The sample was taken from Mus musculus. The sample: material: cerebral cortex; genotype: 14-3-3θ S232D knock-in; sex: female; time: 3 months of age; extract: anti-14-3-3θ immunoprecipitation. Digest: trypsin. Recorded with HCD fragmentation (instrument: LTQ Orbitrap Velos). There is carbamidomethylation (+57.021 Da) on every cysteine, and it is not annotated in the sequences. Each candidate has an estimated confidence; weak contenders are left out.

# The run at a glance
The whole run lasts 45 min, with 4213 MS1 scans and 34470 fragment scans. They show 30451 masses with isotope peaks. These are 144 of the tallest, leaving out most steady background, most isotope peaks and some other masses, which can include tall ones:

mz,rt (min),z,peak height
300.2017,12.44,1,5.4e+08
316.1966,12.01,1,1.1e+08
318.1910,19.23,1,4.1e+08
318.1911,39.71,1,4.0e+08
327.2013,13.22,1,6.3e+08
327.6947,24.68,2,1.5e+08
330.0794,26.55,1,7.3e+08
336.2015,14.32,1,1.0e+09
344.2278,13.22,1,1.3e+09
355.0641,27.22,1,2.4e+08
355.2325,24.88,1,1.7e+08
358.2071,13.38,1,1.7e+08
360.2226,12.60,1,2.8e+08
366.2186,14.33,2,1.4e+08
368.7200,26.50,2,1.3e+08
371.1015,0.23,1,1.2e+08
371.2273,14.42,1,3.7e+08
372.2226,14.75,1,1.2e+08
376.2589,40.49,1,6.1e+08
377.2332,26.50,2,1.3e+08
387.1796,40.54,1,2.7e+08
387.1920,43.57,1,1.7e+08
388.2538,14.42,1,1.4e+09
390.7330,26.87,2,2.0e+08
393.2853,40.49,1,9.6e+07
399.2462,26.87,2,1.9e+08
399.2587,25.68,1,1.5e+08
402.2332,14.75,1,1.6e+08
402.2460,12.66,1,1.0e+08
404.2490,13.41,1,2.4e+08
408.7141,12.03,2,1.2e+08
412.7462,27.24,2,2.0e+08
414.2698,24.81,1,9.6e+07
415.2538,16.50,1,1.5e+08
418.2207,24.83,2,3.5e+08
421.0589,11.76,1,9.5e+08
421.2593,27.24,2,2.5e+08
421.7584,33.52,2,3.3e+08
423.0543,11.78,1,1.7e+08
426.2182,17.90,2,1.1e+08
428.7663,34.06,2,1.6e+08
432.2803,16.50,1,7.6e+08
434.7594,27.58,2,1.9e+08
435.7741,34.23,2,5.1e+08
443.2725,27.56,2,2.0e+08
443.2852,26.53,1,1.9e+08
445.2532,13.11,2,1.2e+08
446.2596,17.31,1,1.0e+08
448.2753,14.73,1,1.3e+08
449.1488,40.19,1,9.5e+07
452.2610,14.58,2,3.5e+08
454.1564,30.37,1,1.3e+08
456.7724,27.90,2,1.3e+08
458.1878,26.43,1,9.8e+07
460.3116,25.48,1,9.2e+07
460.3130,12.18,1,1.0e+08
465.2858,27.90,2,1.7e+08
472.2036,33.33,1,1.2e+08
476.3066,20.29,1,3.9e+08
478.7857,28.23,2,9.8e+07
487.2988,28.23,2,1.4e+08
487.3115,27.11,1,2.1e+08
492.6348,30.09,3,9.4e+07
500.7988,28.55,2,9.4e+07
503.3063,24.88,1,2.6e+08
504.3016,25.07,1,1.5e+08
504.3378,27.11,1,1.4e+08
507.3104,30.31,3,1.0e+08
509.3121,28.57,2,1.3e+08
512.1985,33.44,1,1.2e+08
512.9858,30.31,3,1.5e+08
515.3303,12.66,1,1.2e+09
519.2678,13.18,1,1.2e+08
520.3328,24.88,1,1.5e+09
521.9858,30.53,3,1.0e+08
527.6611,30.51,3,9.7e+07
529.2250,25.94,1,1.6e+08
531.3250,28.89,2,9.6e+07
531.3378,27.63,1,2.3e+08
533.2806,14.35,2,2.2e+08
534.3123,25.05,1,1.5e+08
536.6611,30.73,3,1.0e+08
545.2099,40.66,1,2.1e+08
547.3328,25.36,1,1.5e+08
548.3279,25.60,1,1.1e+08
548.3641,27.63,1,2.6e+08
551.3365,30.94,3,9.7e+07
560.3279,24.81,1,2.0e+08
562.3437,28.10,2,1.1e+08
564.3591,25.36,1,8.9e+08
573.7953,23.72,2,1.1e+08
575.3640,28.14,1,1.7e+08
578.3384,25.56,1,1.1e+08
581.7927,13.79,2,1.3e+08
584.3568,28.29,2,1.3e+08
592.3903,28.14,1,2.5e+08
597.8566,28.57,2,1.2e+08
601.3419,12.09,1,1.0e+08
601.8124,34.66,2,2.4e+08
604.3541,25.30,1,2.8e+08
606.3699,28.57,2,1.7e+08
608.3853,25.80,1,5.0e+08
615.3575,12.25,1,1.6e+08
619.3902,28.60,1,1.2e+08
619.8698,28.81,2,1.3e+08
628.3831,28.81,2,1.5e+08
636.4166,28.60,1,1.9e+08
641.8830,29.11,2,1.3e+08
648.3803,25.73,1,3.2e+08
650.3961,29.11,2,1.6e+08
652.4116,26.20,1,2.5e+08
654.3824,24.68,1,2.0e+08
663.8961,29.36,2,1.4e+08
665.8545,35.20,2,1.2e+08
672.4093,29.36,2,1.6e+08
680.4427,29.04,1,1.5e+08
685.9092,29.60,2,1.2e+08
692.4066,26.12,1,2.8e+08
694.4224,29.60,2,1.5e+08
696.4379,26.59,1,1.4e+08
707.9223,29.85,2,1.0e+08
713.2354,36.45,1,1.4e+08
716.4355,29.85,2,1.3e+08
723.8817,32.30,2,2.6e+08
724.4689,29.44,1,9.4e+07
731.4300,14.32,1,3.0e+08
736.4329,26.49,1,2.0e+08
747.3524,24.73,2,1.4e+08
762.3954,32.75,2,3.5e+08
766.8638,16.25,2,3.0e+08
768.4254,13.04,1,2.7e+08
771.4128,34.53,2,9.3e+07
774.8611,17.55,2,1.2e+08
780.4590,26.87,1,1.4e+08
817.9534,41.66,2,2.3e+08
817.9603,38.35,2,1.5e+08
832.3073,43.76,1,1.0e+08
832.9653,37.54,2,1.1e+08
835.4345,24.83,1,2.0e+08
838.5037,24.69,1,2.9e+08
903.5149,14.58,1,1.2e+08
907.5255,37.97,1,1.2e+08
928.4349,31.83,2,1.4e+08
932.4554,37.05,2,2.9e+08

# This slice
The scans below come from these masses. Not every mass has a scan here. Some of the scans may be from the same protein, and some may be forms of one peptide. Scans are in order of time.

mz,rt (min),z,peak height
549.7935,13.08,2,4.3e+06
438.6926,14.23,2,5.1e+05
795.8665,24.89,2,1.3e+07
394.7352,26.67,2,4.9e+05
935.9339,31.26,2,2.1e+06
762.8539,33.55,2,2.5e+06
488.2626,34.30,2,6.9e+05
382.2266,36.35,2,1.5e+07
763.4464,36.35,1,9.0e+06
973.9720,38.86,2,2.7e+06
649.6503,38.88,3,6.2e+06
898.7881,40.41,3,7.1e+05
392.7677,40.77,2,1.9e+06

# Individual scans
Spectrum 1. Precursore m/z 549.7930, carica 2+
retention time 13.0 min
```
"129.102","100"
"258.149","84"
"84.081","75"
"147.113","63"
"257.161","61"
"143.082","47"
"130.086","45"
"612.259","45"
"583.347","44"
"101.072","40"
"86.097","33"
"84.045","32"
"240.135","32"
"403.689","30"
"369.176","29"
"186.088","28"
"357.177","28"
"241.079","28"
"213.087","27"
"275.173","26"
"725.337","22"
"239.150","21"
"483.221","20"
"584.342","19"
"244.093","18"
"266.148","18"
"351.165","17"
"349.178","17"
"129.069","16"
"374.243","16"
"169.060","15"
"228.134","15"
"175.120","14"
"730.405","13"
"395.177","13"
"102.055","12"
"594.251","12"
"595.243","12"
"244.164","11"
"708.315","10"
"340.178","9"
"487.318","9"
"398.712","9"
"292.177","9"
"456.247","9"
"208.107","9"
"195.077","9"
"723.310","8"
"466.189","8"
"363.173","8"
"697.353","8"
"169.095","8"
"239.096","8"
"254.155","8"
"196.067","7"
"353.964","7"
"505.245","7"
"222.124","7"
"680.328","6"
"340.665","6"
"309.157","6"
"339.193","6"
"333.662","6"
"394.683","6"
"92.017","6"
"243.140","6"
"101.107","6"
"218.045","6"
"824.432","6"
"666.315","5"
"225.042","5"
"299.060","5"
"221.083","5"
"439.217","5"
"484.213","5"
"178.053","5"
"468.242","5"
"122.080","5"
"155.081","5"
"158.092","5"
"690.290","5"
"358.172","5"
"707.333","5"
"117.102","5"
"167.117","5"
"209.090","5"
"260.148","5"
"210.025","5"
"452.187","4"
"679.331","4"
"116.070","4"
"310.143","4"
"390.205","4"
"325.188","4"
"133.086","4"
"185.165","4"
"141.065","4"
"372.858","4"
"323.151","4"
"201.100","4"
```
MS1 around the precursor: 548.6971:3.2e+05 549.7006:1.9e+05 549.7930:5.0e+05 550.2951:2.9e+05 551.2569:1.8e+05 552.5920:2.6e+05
Peptide: [-17.0265]-QEKENIINK
Probability correct: 0.95
Fragment matches: 84.05 = a1, 84.08 = K-NH3 immonium, 86.10 = L/I immonium, 101.07 = Q immonium, 101.11 = K immonium, 102.06 = E immonium, 129.10 = y1-H2O, 130.09 = y1-NH3, 147.11 = y1, 213.09 = a2, 241.08 = b2, 244.16 = y4++, 351.17 = b3-H2O, 357.18 = internal-ENI, 363.17 = b6++, 369.18 = b3, 374.24 = y3, 487.32 = y4, 584.34 = y5-NH3, 594.25 = b5-H2O, 595.24 = b5-NH3, 612.26 = b5, 697.35 = a6, 707.33 = b6-H2O, 708.32 = b6-NH3, 725.34 = b6, 730.41 = y6

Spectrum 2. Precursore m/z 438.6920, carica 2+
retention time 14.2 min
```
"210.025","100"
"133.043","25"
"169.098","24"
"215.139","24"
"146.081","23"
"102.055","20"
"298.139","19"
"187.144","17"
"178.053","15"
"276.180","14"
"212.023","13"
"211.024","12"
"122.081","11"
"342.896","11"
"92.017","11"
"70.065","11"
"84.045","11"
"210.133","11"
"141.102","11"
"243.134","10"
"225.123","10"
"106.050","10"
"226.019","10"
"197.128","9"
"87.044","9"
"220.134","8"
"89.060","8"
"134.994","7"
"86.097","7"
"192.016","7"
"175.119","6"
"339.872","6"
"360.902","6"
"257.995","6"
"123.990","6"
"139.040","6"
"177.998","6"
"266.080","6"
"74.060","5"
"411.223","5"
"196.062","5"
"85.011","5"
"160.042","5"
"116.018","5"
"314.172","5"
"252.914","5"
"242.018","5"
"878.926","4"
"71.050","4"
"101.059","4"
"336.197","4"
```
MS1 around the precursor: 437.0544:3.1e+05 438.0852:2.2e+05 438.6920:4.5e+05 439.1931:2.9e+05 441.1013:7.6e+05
Peptide: [+42.0106]-SLAPAECS
Probability correct: 0.75
Fragment matches: 70.07 = P immonium, 84.05 = E-H2O immonium, 86.10 = L/I immonium, 102.06 = a1, 106.05 = y1, 133.04 = C(cam) immonium, 215.14 = a2, 225.12 = b2-H2O, 243.13 = b2, 266.08 = y2, 314.17 = b3, 411.22 = b4

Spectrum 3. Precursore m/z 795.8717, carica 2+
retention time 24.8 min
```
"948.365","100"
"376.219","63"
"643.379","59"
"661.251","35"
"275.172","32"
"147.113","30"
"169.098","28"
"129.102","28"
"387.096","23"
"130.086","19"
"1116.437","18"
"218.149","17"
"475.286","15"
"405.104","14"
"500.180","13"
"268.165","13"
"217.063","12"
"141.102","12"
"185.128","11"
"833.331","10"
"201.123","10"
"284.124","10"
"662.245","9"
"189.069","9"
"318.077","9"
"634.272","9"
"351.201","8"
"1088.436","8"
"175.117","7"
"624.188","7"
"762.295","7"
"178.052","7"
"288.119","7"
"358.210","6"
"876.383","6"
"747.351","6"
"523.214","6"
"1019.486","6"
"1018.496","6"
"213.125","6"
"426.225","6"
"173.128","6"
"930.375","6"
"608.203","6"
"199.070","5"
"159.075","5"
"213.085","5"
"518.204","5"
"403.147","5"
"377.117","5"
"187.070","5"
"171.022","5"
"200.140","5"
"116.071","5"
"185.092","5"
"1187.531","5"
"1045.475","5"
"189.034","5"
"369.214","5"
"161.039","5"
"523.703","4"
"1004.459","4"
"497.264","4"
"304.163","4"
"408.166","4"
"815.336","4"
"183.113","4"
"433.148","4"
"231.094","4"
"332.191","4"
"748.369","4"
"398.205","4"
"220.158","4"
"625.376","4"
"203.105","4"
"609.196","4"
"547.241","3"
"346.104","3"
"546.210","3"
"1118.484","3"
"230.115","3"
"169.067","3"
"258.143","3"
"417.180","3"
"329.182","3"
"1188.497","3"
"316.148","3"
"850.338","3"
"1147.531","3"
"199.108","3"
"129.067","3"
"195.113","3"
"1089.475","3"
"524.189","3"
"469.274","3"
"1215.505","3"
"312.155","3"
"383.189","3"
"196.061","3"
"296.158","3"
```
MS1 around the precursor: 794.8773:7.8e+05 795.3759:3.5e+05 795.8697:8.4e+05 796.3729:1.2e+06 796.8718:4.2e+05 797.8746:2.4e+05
Peptide: M[+15.9949]SESLD[-18.0106]TADPAVTGAK
Probability correct: 0.45
Not ruled out: M[+15.9949]S[-18.0106]ESLDTADPAVTGAK 0.20; M[+15.9949]SESLDTAD[-18.0106]PAVTGAK 0.10; M[+15.9949]SES[-18.0106]LDTADPAVTGAK 0.05
The site of the modification is ambiguous.
Fragment matches (best match): 129.07 = internal-GA, 129.10 = y1-H2O, 130.09 = y1-NH3, 141.10 = internal-PA-CO, 147.11 = y1, 159.08 = internal-TG, 169.10 = internal-PA, 185.09 = internal-DP-CO, 187.07 = internal-AD, 199.07 = internal-D[-18.0106]T, 200.14 = y2-H2O, 201.12 = y2-NH3, 213.09 = internal-DP, 217.06 = b2-H2O, 218.15 = y2, 230.12 = internal-TGA, 258.14 = y3-NH3, 268.17 = internal-PAV, 275.17 = y3, 284.12 = internal-ADP, 288.12 = internal-TAD, 312.16 = internal-LD[-18.0106]T, 329.18 = internal-AVTG, 346.10 = b3-H2O, 358.21 = y4-H2O, 369.21 = internal-PAVT, 376.22 = y4, 383.19 = internal-LD[-18.0106]TA, 475.29 = y5, 625.38 = y7-H2O, 643.38 = y7, 661.25 = b6, 762.30 = b7, 815.34 = b8-H2O, 833.33 = b8, 948.37 = b9, 1116.44 = b11, 1215.51 = b12

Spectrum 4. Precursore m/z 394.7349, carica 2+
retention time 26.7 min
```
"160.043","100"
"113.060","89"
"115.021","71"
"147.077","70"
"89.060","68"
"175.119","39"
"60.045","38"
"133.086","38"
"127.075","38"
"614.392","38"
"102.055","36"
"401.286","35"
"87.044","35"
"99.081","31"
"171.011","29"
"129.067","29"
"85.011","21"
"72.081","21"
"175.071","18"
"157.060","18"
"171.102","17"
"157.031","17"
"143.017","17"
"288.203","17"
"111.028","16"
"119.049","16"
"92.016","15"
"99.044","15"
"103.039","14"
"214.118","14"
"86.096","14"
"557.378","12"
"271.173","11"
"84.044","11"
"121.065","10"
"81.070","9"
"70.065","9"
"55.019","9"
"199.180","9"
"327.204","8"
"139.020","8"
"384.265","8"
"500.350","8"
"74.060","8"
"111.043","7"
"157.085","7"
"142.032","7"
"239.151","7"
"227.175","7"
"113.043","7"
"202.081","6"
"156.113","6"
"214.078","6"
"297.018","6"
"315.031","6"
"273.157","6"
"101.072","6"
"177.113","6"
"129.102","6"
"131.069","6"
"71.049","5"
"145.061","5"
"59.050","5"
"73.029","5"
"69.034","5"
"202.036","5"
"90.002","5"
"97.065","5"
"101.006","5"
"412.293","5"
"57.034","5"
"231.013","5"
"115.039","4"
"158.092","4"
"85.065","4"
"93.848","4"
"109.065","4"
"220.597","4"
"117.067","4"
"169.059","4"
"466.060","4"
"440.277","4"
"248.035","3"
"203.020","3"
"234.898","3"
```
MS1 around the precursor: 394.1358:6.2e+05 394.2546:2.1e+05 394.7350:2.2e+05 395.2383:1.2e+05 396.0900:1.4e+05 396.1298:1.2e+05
Peptide: SSGGVLLR
Probability correct: 0.99
Fragment matches: 60.05 = a1, 72.08 = V immonium, 86.10 = L/I immonium, 147.08 = a2, 157.06 = b2-H2O, 158.09 = y1-NH3, 175.07 = b2, 175.12 = y1, 202.08 = internal-SGG, 214.12 = internal-GGV, 271.17 = y2-NH3, 288.20 = y2, 327.20 = internal-GGVL, 384.27 = y3-NH3, 401.29 = y3, 500.35 = y4, 557.38 = y5, 614.39 = y6

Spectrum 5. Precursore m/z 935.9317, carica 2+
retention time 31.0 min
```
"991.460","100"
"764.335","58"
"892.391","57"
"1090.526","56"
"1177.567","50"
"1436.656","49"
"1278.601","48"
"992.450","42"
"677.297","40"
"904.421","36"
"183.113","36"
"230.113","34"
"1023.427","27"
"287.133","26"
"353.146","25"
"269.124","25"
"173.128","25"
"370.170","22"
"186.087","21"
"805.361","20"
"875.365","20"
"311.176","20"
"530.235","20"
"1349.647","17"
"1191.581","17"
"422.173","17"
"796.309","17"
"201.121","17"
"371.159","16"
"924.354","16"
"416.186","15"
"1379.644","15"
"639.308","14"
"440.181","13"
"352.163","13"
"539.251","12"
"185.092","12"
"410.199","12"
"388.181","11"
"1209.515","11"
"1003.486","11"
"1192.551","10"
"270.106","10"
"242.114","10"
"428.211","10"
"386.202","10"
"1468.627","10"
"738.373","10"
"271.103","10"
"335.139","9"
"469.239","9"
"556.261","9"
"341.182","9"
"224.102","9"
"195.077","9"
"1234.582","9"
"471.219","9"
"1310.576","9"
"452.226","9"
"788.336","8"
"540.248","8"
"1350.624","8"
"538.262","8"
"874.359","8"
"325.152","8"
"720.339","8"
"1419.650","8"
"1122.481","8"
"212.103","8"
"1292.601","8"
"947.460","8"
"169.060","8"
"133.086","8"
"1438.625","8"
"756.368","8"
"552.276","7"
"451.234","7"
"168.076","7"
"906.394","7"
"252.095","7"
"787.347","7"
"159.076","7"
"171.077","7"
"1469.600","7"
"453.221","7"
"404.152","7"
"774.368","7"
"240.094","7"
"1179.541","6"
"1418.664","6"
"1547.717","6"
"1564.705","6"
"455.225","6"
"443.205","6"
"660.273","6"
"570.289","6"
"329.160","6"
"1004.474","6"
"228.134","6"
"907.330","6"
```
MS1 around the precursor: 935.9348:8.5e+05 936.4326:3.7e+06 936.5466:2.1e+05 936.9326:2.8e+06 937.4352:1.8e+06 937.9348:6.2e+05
Peptide: no peptide assigned

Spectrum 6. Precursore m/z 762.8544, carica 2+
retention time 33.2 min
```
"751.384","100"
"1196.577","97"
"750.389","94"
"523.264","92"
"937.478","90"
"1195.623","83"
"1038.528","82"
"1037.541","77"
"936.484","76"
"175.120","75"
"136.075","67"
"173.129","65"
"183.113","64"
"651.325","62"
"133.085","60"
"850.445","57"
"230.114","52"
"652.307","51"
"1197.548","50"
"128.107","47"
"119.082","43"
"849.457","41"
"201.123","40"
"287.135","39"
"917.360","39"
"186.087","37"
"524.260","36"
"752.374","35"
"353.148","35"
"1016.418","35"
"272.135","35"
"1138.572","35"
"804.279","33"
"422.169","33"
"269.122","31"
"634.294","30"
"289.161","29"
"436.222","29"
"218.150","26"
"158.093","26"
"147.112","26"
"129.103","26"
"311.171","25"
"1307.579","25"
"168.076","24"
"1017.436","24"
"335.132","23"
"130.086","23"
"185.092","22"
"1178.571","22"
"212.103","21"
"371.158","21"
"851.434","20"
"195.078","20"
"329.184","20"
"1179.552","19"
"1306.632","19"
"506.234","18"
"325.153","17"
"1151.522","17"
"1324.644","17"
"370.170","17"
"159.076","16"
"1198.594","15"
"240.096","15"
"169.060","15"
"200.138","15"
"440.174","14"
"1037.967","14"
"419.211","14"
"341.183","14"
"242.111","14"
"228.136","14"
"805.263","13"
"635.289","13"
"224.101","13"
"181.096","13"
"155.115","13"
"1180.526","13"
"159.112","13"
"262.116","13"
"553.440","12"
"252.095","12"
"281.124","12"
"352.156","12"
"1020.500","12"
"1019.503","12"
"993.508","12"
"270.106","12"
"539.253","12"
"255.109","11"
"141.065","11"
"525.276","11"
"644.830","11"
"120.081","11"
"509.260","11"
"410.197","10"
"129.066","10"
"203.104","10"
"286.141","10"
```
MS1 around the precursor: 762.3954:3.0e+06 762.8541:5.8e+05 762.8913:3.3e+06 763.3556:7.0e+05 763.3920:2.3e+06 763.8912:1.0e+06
Peptide: [+26.0157]-M[+15.9949]DDREDLVYQAK
Probability correct: 0.25
Fragment matches: 129.10 = y1-H2O, 130.09 = y1-NH3, 136.08 = Y immonium, 147.11 = y1, 200.14 = y2-H2O, 201.12 = y2-NH3, 218.15 = y2, 329.18 = y3-NH3, 804.28 = b6, 917.36 = b7, 1016.42 = b8, 1307.58 = b10

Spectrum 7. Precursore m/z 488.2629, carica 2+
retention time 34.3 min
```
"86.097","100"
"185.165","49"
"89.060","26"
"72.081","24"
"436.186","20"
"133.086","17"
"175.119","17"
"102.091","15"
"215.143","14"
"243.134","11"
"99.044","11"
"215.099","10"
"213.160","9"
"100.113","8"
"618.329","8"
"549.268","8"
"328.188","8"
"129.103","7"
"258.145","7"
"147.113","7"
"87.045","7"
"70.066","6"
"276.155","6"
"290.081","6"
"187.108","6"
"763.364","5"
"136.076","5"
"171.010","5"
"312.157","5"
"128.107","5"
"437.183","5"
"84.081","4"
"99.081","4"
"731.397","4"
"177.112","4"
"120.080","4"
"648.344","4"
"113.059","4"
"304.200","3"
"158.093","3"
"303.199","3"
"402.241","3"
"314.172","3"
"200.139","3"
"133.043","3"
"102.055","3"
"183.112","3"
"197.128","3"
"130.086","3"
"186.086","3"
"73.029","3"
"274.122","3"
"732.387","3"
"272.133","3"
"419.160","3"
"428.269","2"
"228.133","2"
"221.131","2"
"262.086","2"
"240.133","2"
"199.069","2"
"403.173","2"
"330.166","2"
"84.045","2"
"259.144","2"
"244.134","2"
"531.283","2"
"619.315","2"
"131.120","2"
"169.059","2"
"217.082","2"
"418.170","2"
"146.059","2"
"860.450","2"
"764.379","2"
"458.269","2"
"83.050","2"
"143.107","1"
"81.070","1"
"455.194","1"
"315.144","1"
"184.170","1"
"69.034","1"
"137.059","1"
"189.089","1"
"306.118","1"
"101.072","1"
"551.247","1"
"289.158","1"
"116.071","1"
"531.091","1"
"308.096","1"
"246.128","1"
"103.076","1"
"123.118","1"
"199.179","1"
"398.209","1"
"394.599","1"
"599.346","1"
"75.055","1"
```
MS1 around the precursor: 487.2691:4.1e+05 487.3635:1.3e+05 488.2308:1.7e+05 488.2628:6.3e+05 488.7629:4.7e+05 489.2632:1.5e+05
Peptide: LVDVICEK
Probability correct: 0.99
Fragment matches: 72.08 = V immonium, 84.05 = E-H2O immonium, 84.08 = K-NH3 immonium, 86.10 = L/I immonium, 102.06 = E immonium, 129.10 = y1-H2O, 130.09 = y1-NH3, 133.04 = C(cam) immonium, 147.11 = y1, 185.17 = a2, 213.16 = b2, 246.13 = internal-IC-CO, 258.15 = y2-H2O, 262.09 = internal-CE-CO, 274.12 = internal-IC, 276.16 = y2, 290.08 = internal-CE, 314.17 = internal-VDV, 328.19 = b3, 418.17 = y3-H2O, 419.16 = y3-NH3, 436.19 = y3, 549.27 = y4, 648.34 = y5, 763.36 = y6

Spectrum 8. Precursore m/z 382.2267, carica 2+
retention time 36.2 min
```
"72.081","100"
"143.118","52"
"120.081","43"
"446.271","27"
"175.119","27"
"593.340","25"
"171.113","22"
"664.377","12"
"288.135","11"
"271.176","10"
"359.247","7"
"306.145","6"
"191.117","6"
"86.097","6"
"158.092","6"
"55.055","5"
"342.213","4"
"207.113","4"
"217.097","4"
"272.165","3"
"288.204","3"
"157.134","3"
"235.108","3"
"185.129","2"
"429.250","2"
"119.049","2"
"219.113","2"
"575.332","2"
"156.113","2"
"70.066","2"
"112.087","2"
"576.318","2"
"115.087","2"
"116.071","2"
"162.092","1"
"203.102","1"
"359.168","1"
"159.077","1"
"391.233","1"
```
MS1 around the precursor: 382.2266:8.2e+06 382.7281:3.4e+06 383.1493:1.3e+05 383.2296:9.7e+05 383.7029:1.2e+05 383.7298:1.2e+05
Peptide: VAFSALR
Probability correct: 0.99
Fragment matches: 72.08 = V immonium, 86.10 = L/I immonium, 112.09 = R-NH3 immonium, 120.08 = F immonium, 143.12 = a2, 157.13 = internal-AL-CO, 158.09 = y1-NH3, 159.08 = internal-SA, 171.11 = b2, 175.12 = y1, 185.13 = internal-AL, 191.12 = internal-AF-CO, 207.11 = internal-FS-CO, 217.10 = internal-FS-H2O, 219.11 = internal-AF, 235.11 = internal-FS, 271.18 = y2-NH3, 288.14 = internal-AFS-H2O, 288.20 = y2, 306.15 = internal-AFS, 342.21 = y3-NH3, 446.27 = y4, 575.33 = y5-H2O, 576.32 = y5-NH3, 593.34 = y5, 664.38 = y6

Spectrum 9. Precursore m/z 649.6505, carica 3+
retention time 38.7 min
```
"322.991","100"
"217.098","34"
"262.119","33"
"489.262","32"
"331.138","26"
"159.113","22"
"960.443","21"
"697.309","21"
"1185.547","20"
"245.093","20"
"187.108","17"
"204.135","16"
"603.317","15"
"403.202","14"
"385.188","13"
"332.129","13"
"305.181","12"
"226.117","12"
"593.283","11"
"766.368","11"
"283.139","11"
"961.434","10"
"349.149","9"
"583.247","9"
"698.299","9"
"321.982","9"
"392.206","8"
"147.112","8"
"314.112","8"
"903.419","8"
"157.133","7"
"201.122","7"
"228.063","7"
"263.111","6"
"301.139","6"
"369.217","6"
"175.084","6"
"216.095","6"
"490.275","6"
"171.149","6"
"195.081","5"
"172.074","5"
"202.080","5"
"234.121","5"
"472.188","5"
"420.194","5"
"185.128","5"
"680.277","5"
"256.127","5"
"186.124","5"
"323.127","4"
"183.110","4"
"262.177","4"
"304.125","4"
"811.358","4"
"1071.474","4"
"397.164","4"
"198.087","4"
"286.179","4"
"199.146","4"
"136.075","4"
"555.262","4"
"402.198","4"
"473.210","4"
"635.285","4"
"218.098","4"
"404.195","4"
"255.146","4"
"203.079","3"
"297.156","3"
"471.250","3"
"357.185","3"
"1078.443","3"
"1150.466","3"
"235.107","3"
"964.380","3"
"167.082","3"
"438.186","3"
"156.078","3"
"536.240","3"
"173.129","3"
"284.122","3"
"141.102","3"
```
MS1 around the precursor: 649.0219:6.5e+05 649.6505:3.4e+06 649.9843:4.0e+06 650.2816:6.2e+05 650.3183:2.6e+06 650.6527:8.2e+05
Peptide: FNSVVTNPQGHYNPSTGK
Probability correct: 0.99
Fragment matches: 136.08 = Y immonium, 147.11 = y1, 186.12 = y2-H2O, 187.11 = y2-NH3, 204.14 = y2, 234.12 = a2, 245.09 = b2-NH3, 262.12 = b2, 283.14 = internal-PQG, 305.18 = y3, 331.14 = b3-H2O, 332.13 = b3-NH3, 349.15 = b3, 392.21 = y4, 420.19 = internal-PQGH, 471.25 = y5-H2O, 472.19 = internal-GHYN, 489.26 = y5, 536.24 = y10-NH3++, 593.28 = y11++, 603.32 = y6, 766.37 = y7, 903.42 = y8, 960.44 = y9, 1071.47 = y10-NH3, 1185.55 = y11

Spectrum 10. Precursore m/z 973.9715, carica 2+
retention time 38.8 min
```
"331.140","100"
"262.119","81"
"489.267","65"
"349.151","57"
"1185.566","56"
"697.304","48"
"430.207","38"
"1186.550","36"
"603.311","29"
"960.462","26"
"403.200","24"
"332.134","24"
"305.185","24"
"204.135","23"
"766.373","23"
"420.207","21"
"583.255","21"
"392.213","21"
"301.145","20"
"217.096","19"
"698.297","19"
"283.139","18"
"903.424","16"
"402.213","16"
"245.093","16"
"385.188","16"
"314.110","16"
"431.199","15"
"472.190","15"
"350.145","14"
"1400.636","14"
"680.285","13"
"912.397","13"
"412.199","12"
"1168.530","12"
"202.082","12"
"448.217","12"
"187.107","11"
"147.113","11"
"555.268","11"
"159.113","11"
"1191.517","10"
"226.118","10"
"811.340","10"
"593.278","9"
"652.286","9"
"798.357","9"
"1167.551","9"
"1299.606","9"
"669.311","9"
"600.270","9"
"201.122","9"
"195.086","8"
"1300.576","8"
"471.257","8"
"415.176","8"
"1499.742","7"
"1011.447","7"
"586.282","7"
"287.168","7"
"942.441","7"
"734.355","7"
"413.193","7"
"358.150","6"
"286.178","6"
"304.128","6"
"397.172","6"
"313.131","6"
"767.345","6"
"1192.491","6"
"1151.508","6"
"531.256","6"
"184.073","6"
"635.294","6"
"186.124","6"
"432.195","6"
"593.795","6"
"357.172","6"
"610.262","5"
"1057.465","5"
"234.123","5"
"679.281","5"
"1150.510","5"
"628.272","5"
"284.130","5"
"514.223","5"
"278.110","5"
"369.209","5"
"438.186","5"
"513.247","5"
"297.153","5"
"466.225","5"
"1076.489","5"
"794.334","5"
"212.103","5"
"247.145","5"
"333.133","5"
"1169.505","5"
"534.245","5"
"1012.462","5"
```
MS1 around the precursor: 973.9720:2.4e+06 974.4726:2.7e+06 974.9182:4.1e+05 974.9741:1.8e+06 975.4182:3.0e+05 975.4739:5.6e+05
Same neutral mass as scan 9, in a different charge state and at about the same time. The peaks in common include that scan's y3, y4, y5, y6, y7, y8, y9 and y11.
Peptide: FNSVVTNPQGHYNPSTGK
Probability correct: 0.99
Fragment matches: 147.11 = y1, 184.07 = internal-NS-H2O, 186.12 = y2-H2O, 187.11 = y2-NH3, 195.09 = internal-GH, 201.12 = internal-VT, 202.08 = internal-NS, 204.14 = y2, 212.10 = internal-NP, 226.12 = internal-PQ, 234.12 = a2, 245.09 = b2-NH3, 262.12 = b2, 283.14 = internal-PQG, 286.18 = internal-SVV, 287.17 = y3-H2O, 305.19 = y3, 331.14 = b3-H2O, 349.15 = b3, 358.15 = internal-GHY, 392.21 = y4, 415.18 = internal-HYN, 430.21 = b4-H2O, 448.22 = b4, 471.26 = y5-H2O, 489.27 = y5, 586.28 = y6-NH3, 603.31 = y6, 697.30 = internal-PQGHYN, 766.37 = y7, 903.42 = y8, 942.44 = y9-H2O, 960.46 = y9, 1167.55 = y11-H2O, 1168.53 = y11-NH3, 1185.57 = y11, 1299.61 = y12, 1499.74 = y14

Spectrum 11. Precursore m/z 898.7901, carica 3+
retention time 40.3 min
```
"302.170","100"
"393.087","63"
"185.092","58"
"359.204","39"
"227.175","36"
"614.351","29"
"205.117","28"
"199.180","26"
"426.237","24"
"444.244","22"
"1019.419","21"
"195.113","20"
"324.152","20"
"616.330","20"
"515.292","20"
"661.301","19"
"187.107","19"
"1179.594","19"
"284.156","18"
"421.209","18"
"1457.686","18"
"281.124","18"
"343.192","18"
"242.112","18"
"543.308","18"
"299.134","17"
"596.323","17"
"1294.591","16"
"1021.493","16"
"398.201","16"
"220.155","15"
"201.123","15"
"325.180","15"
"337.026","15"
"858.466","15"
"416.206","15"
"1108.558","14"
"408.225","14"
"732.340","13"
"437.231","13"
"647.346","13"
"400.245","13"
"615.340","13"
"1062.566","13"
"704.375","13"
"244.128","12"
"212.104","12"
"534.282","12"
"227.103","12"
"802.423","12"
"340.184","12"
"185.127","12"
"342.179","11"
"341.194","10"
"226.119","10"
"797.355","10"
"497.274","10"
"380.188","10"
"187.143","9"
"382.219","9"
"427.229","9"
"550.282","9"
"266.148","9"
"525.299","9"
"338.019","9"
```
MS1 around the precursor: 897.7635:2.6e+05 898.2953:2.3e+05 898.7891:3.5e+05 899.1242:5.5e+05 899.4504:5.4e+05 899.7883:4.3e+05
Peptide: VDKTVAPSTCSKPTCPPPELLGGPSV
Probability correct: 0.90
Fragment matches: 187.11 = a2, 205.12 = y2, 212.10 = internal-GGP, 242.11 = internal-GPS, 284.16 = y3-H2O, 299.13 = internal-GGPS, 302.17 = y3, 324.15 = internal-PPE, 325.18 = b3-H2O, 340.18 = internal-PEL, 343.19 = b3, 398.20 = y5-H2O, 416.21 = y5, 426.24 = b4-H2O, 444.24 = b4, 525.30 = b5-H2O, 543.31 = b5, 614.35 = b6, 1062.57 = y11

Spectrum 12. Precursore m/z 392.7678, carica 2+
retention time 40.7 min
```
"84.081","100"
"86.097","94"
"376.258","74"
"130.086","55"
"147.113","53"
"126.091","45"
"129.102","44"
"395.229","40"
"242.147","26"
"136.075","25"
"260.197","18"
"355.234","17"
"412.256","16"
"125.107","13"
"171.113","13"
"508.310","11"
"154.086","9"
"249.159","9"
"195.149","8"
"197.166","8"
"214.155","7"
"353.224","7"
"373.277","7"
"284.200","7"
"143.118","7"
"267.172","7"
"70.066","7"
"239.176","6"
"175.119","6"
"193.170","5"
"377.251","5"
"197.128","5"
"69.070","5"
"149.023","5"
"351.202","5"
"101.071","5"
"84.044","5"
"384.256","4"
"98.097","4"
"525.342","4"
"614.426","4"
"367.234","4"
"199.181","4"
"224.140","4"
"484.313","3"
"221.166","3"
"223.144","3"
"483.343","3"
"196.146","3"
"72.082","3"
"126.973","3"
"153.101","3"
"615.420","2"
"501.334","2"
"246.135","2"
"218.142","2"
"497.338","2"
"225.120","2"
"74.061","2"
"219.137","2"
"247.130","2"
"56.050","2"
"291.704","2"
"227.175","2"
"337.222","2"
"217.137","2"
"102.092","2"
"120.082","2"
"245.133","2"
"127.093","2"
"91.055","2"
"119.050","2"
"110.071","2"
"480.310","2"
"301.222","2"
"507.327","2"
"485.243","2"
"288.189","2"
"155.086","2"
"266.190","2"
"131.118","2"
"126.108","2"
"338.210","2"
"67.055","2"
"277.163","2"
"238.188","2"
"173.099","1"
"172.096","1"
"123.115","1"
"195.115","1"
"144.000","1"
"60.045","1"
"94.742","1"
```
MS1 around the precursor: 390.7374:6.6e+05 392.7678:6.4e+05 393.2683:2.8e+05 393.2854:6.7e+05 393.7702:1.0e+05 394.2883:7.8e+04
Peptide: LGLQILK
Probability correct: 0.95
Fragment matches: 84.04 = Q-NH3 immonium, 84.08 = K-NH3 immonium, 86.10 = L/I immonium, 101.07 = Q immonium, 129.10 = y1-H2O, 130.09 = y1-NH3, 143.12 = a2, 147.11 = y1, 153.10 = b2-H2O, 171.11 = b2, 260.20 = y2, 266.19 = b3-H2O, 284.20 = b3, 355.23 = internal-LQI, 373.28 = y3, 384.26 = parent-NH3++, 395.23 = b4-NH3, 412.26 = b4, 484.31 = y4-NH3, 501.33 = y4, 507.33 = b5-H2O, 508.31 = b5-NH3, 525.34 = b5, 614.43 = y5

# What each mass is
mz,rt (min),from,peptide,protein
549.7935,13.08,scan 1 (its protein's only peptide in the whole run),[-17.0265]-QEKENIINK,Trim12c (rests on one peptide)
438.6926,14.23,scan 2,[+42.0106]-SLAPAECS (uncertain),-
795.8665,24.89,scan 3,M[+15.9949]SESLD[-18.0106]TADPAVTGAK (site uncertain),Rab3a
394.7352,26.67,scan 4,SSGGVLLR,C1qc
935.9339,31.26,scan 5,not assigned,-
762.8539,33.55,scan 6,[+26.0157]-M[+15.9949]DDREDLVYQAK (only a guess),"Ywhae, if the peptide is right"
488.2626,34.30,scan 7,LVDVICEK,Rab3a
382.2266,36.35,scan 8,VAFSALR,C1qb (or a close relative)
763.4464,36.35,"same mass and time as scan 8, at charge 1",VAFSALR,C1qb (or a close relative)
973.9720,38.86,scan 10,FNSVVTNPQGHYNPSTGK,C1qc
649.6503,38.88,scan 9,FNSVVTNPQGHYNPSTGK,C1qc
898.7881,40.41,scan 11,VDKTVAPSTCSKPTCPPPELLGGPSV,-
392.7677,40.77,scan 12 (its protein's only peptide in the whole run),LGLQILK,Mcoln2 (rests on one peptide)

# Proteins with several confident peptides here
- Scans 3 and 7: 2 peptides of Ras-related protein Rab-3A (Rab3a, P63011). These scans cover residues 179-202 of its 220 residues.
- Scans 4, 9 and 10: 2 peptides of Complement C1q subcomponent subunit C (C1qc, Q02105). These scans cover residues 141-158 and 204-211 of its 246 residues.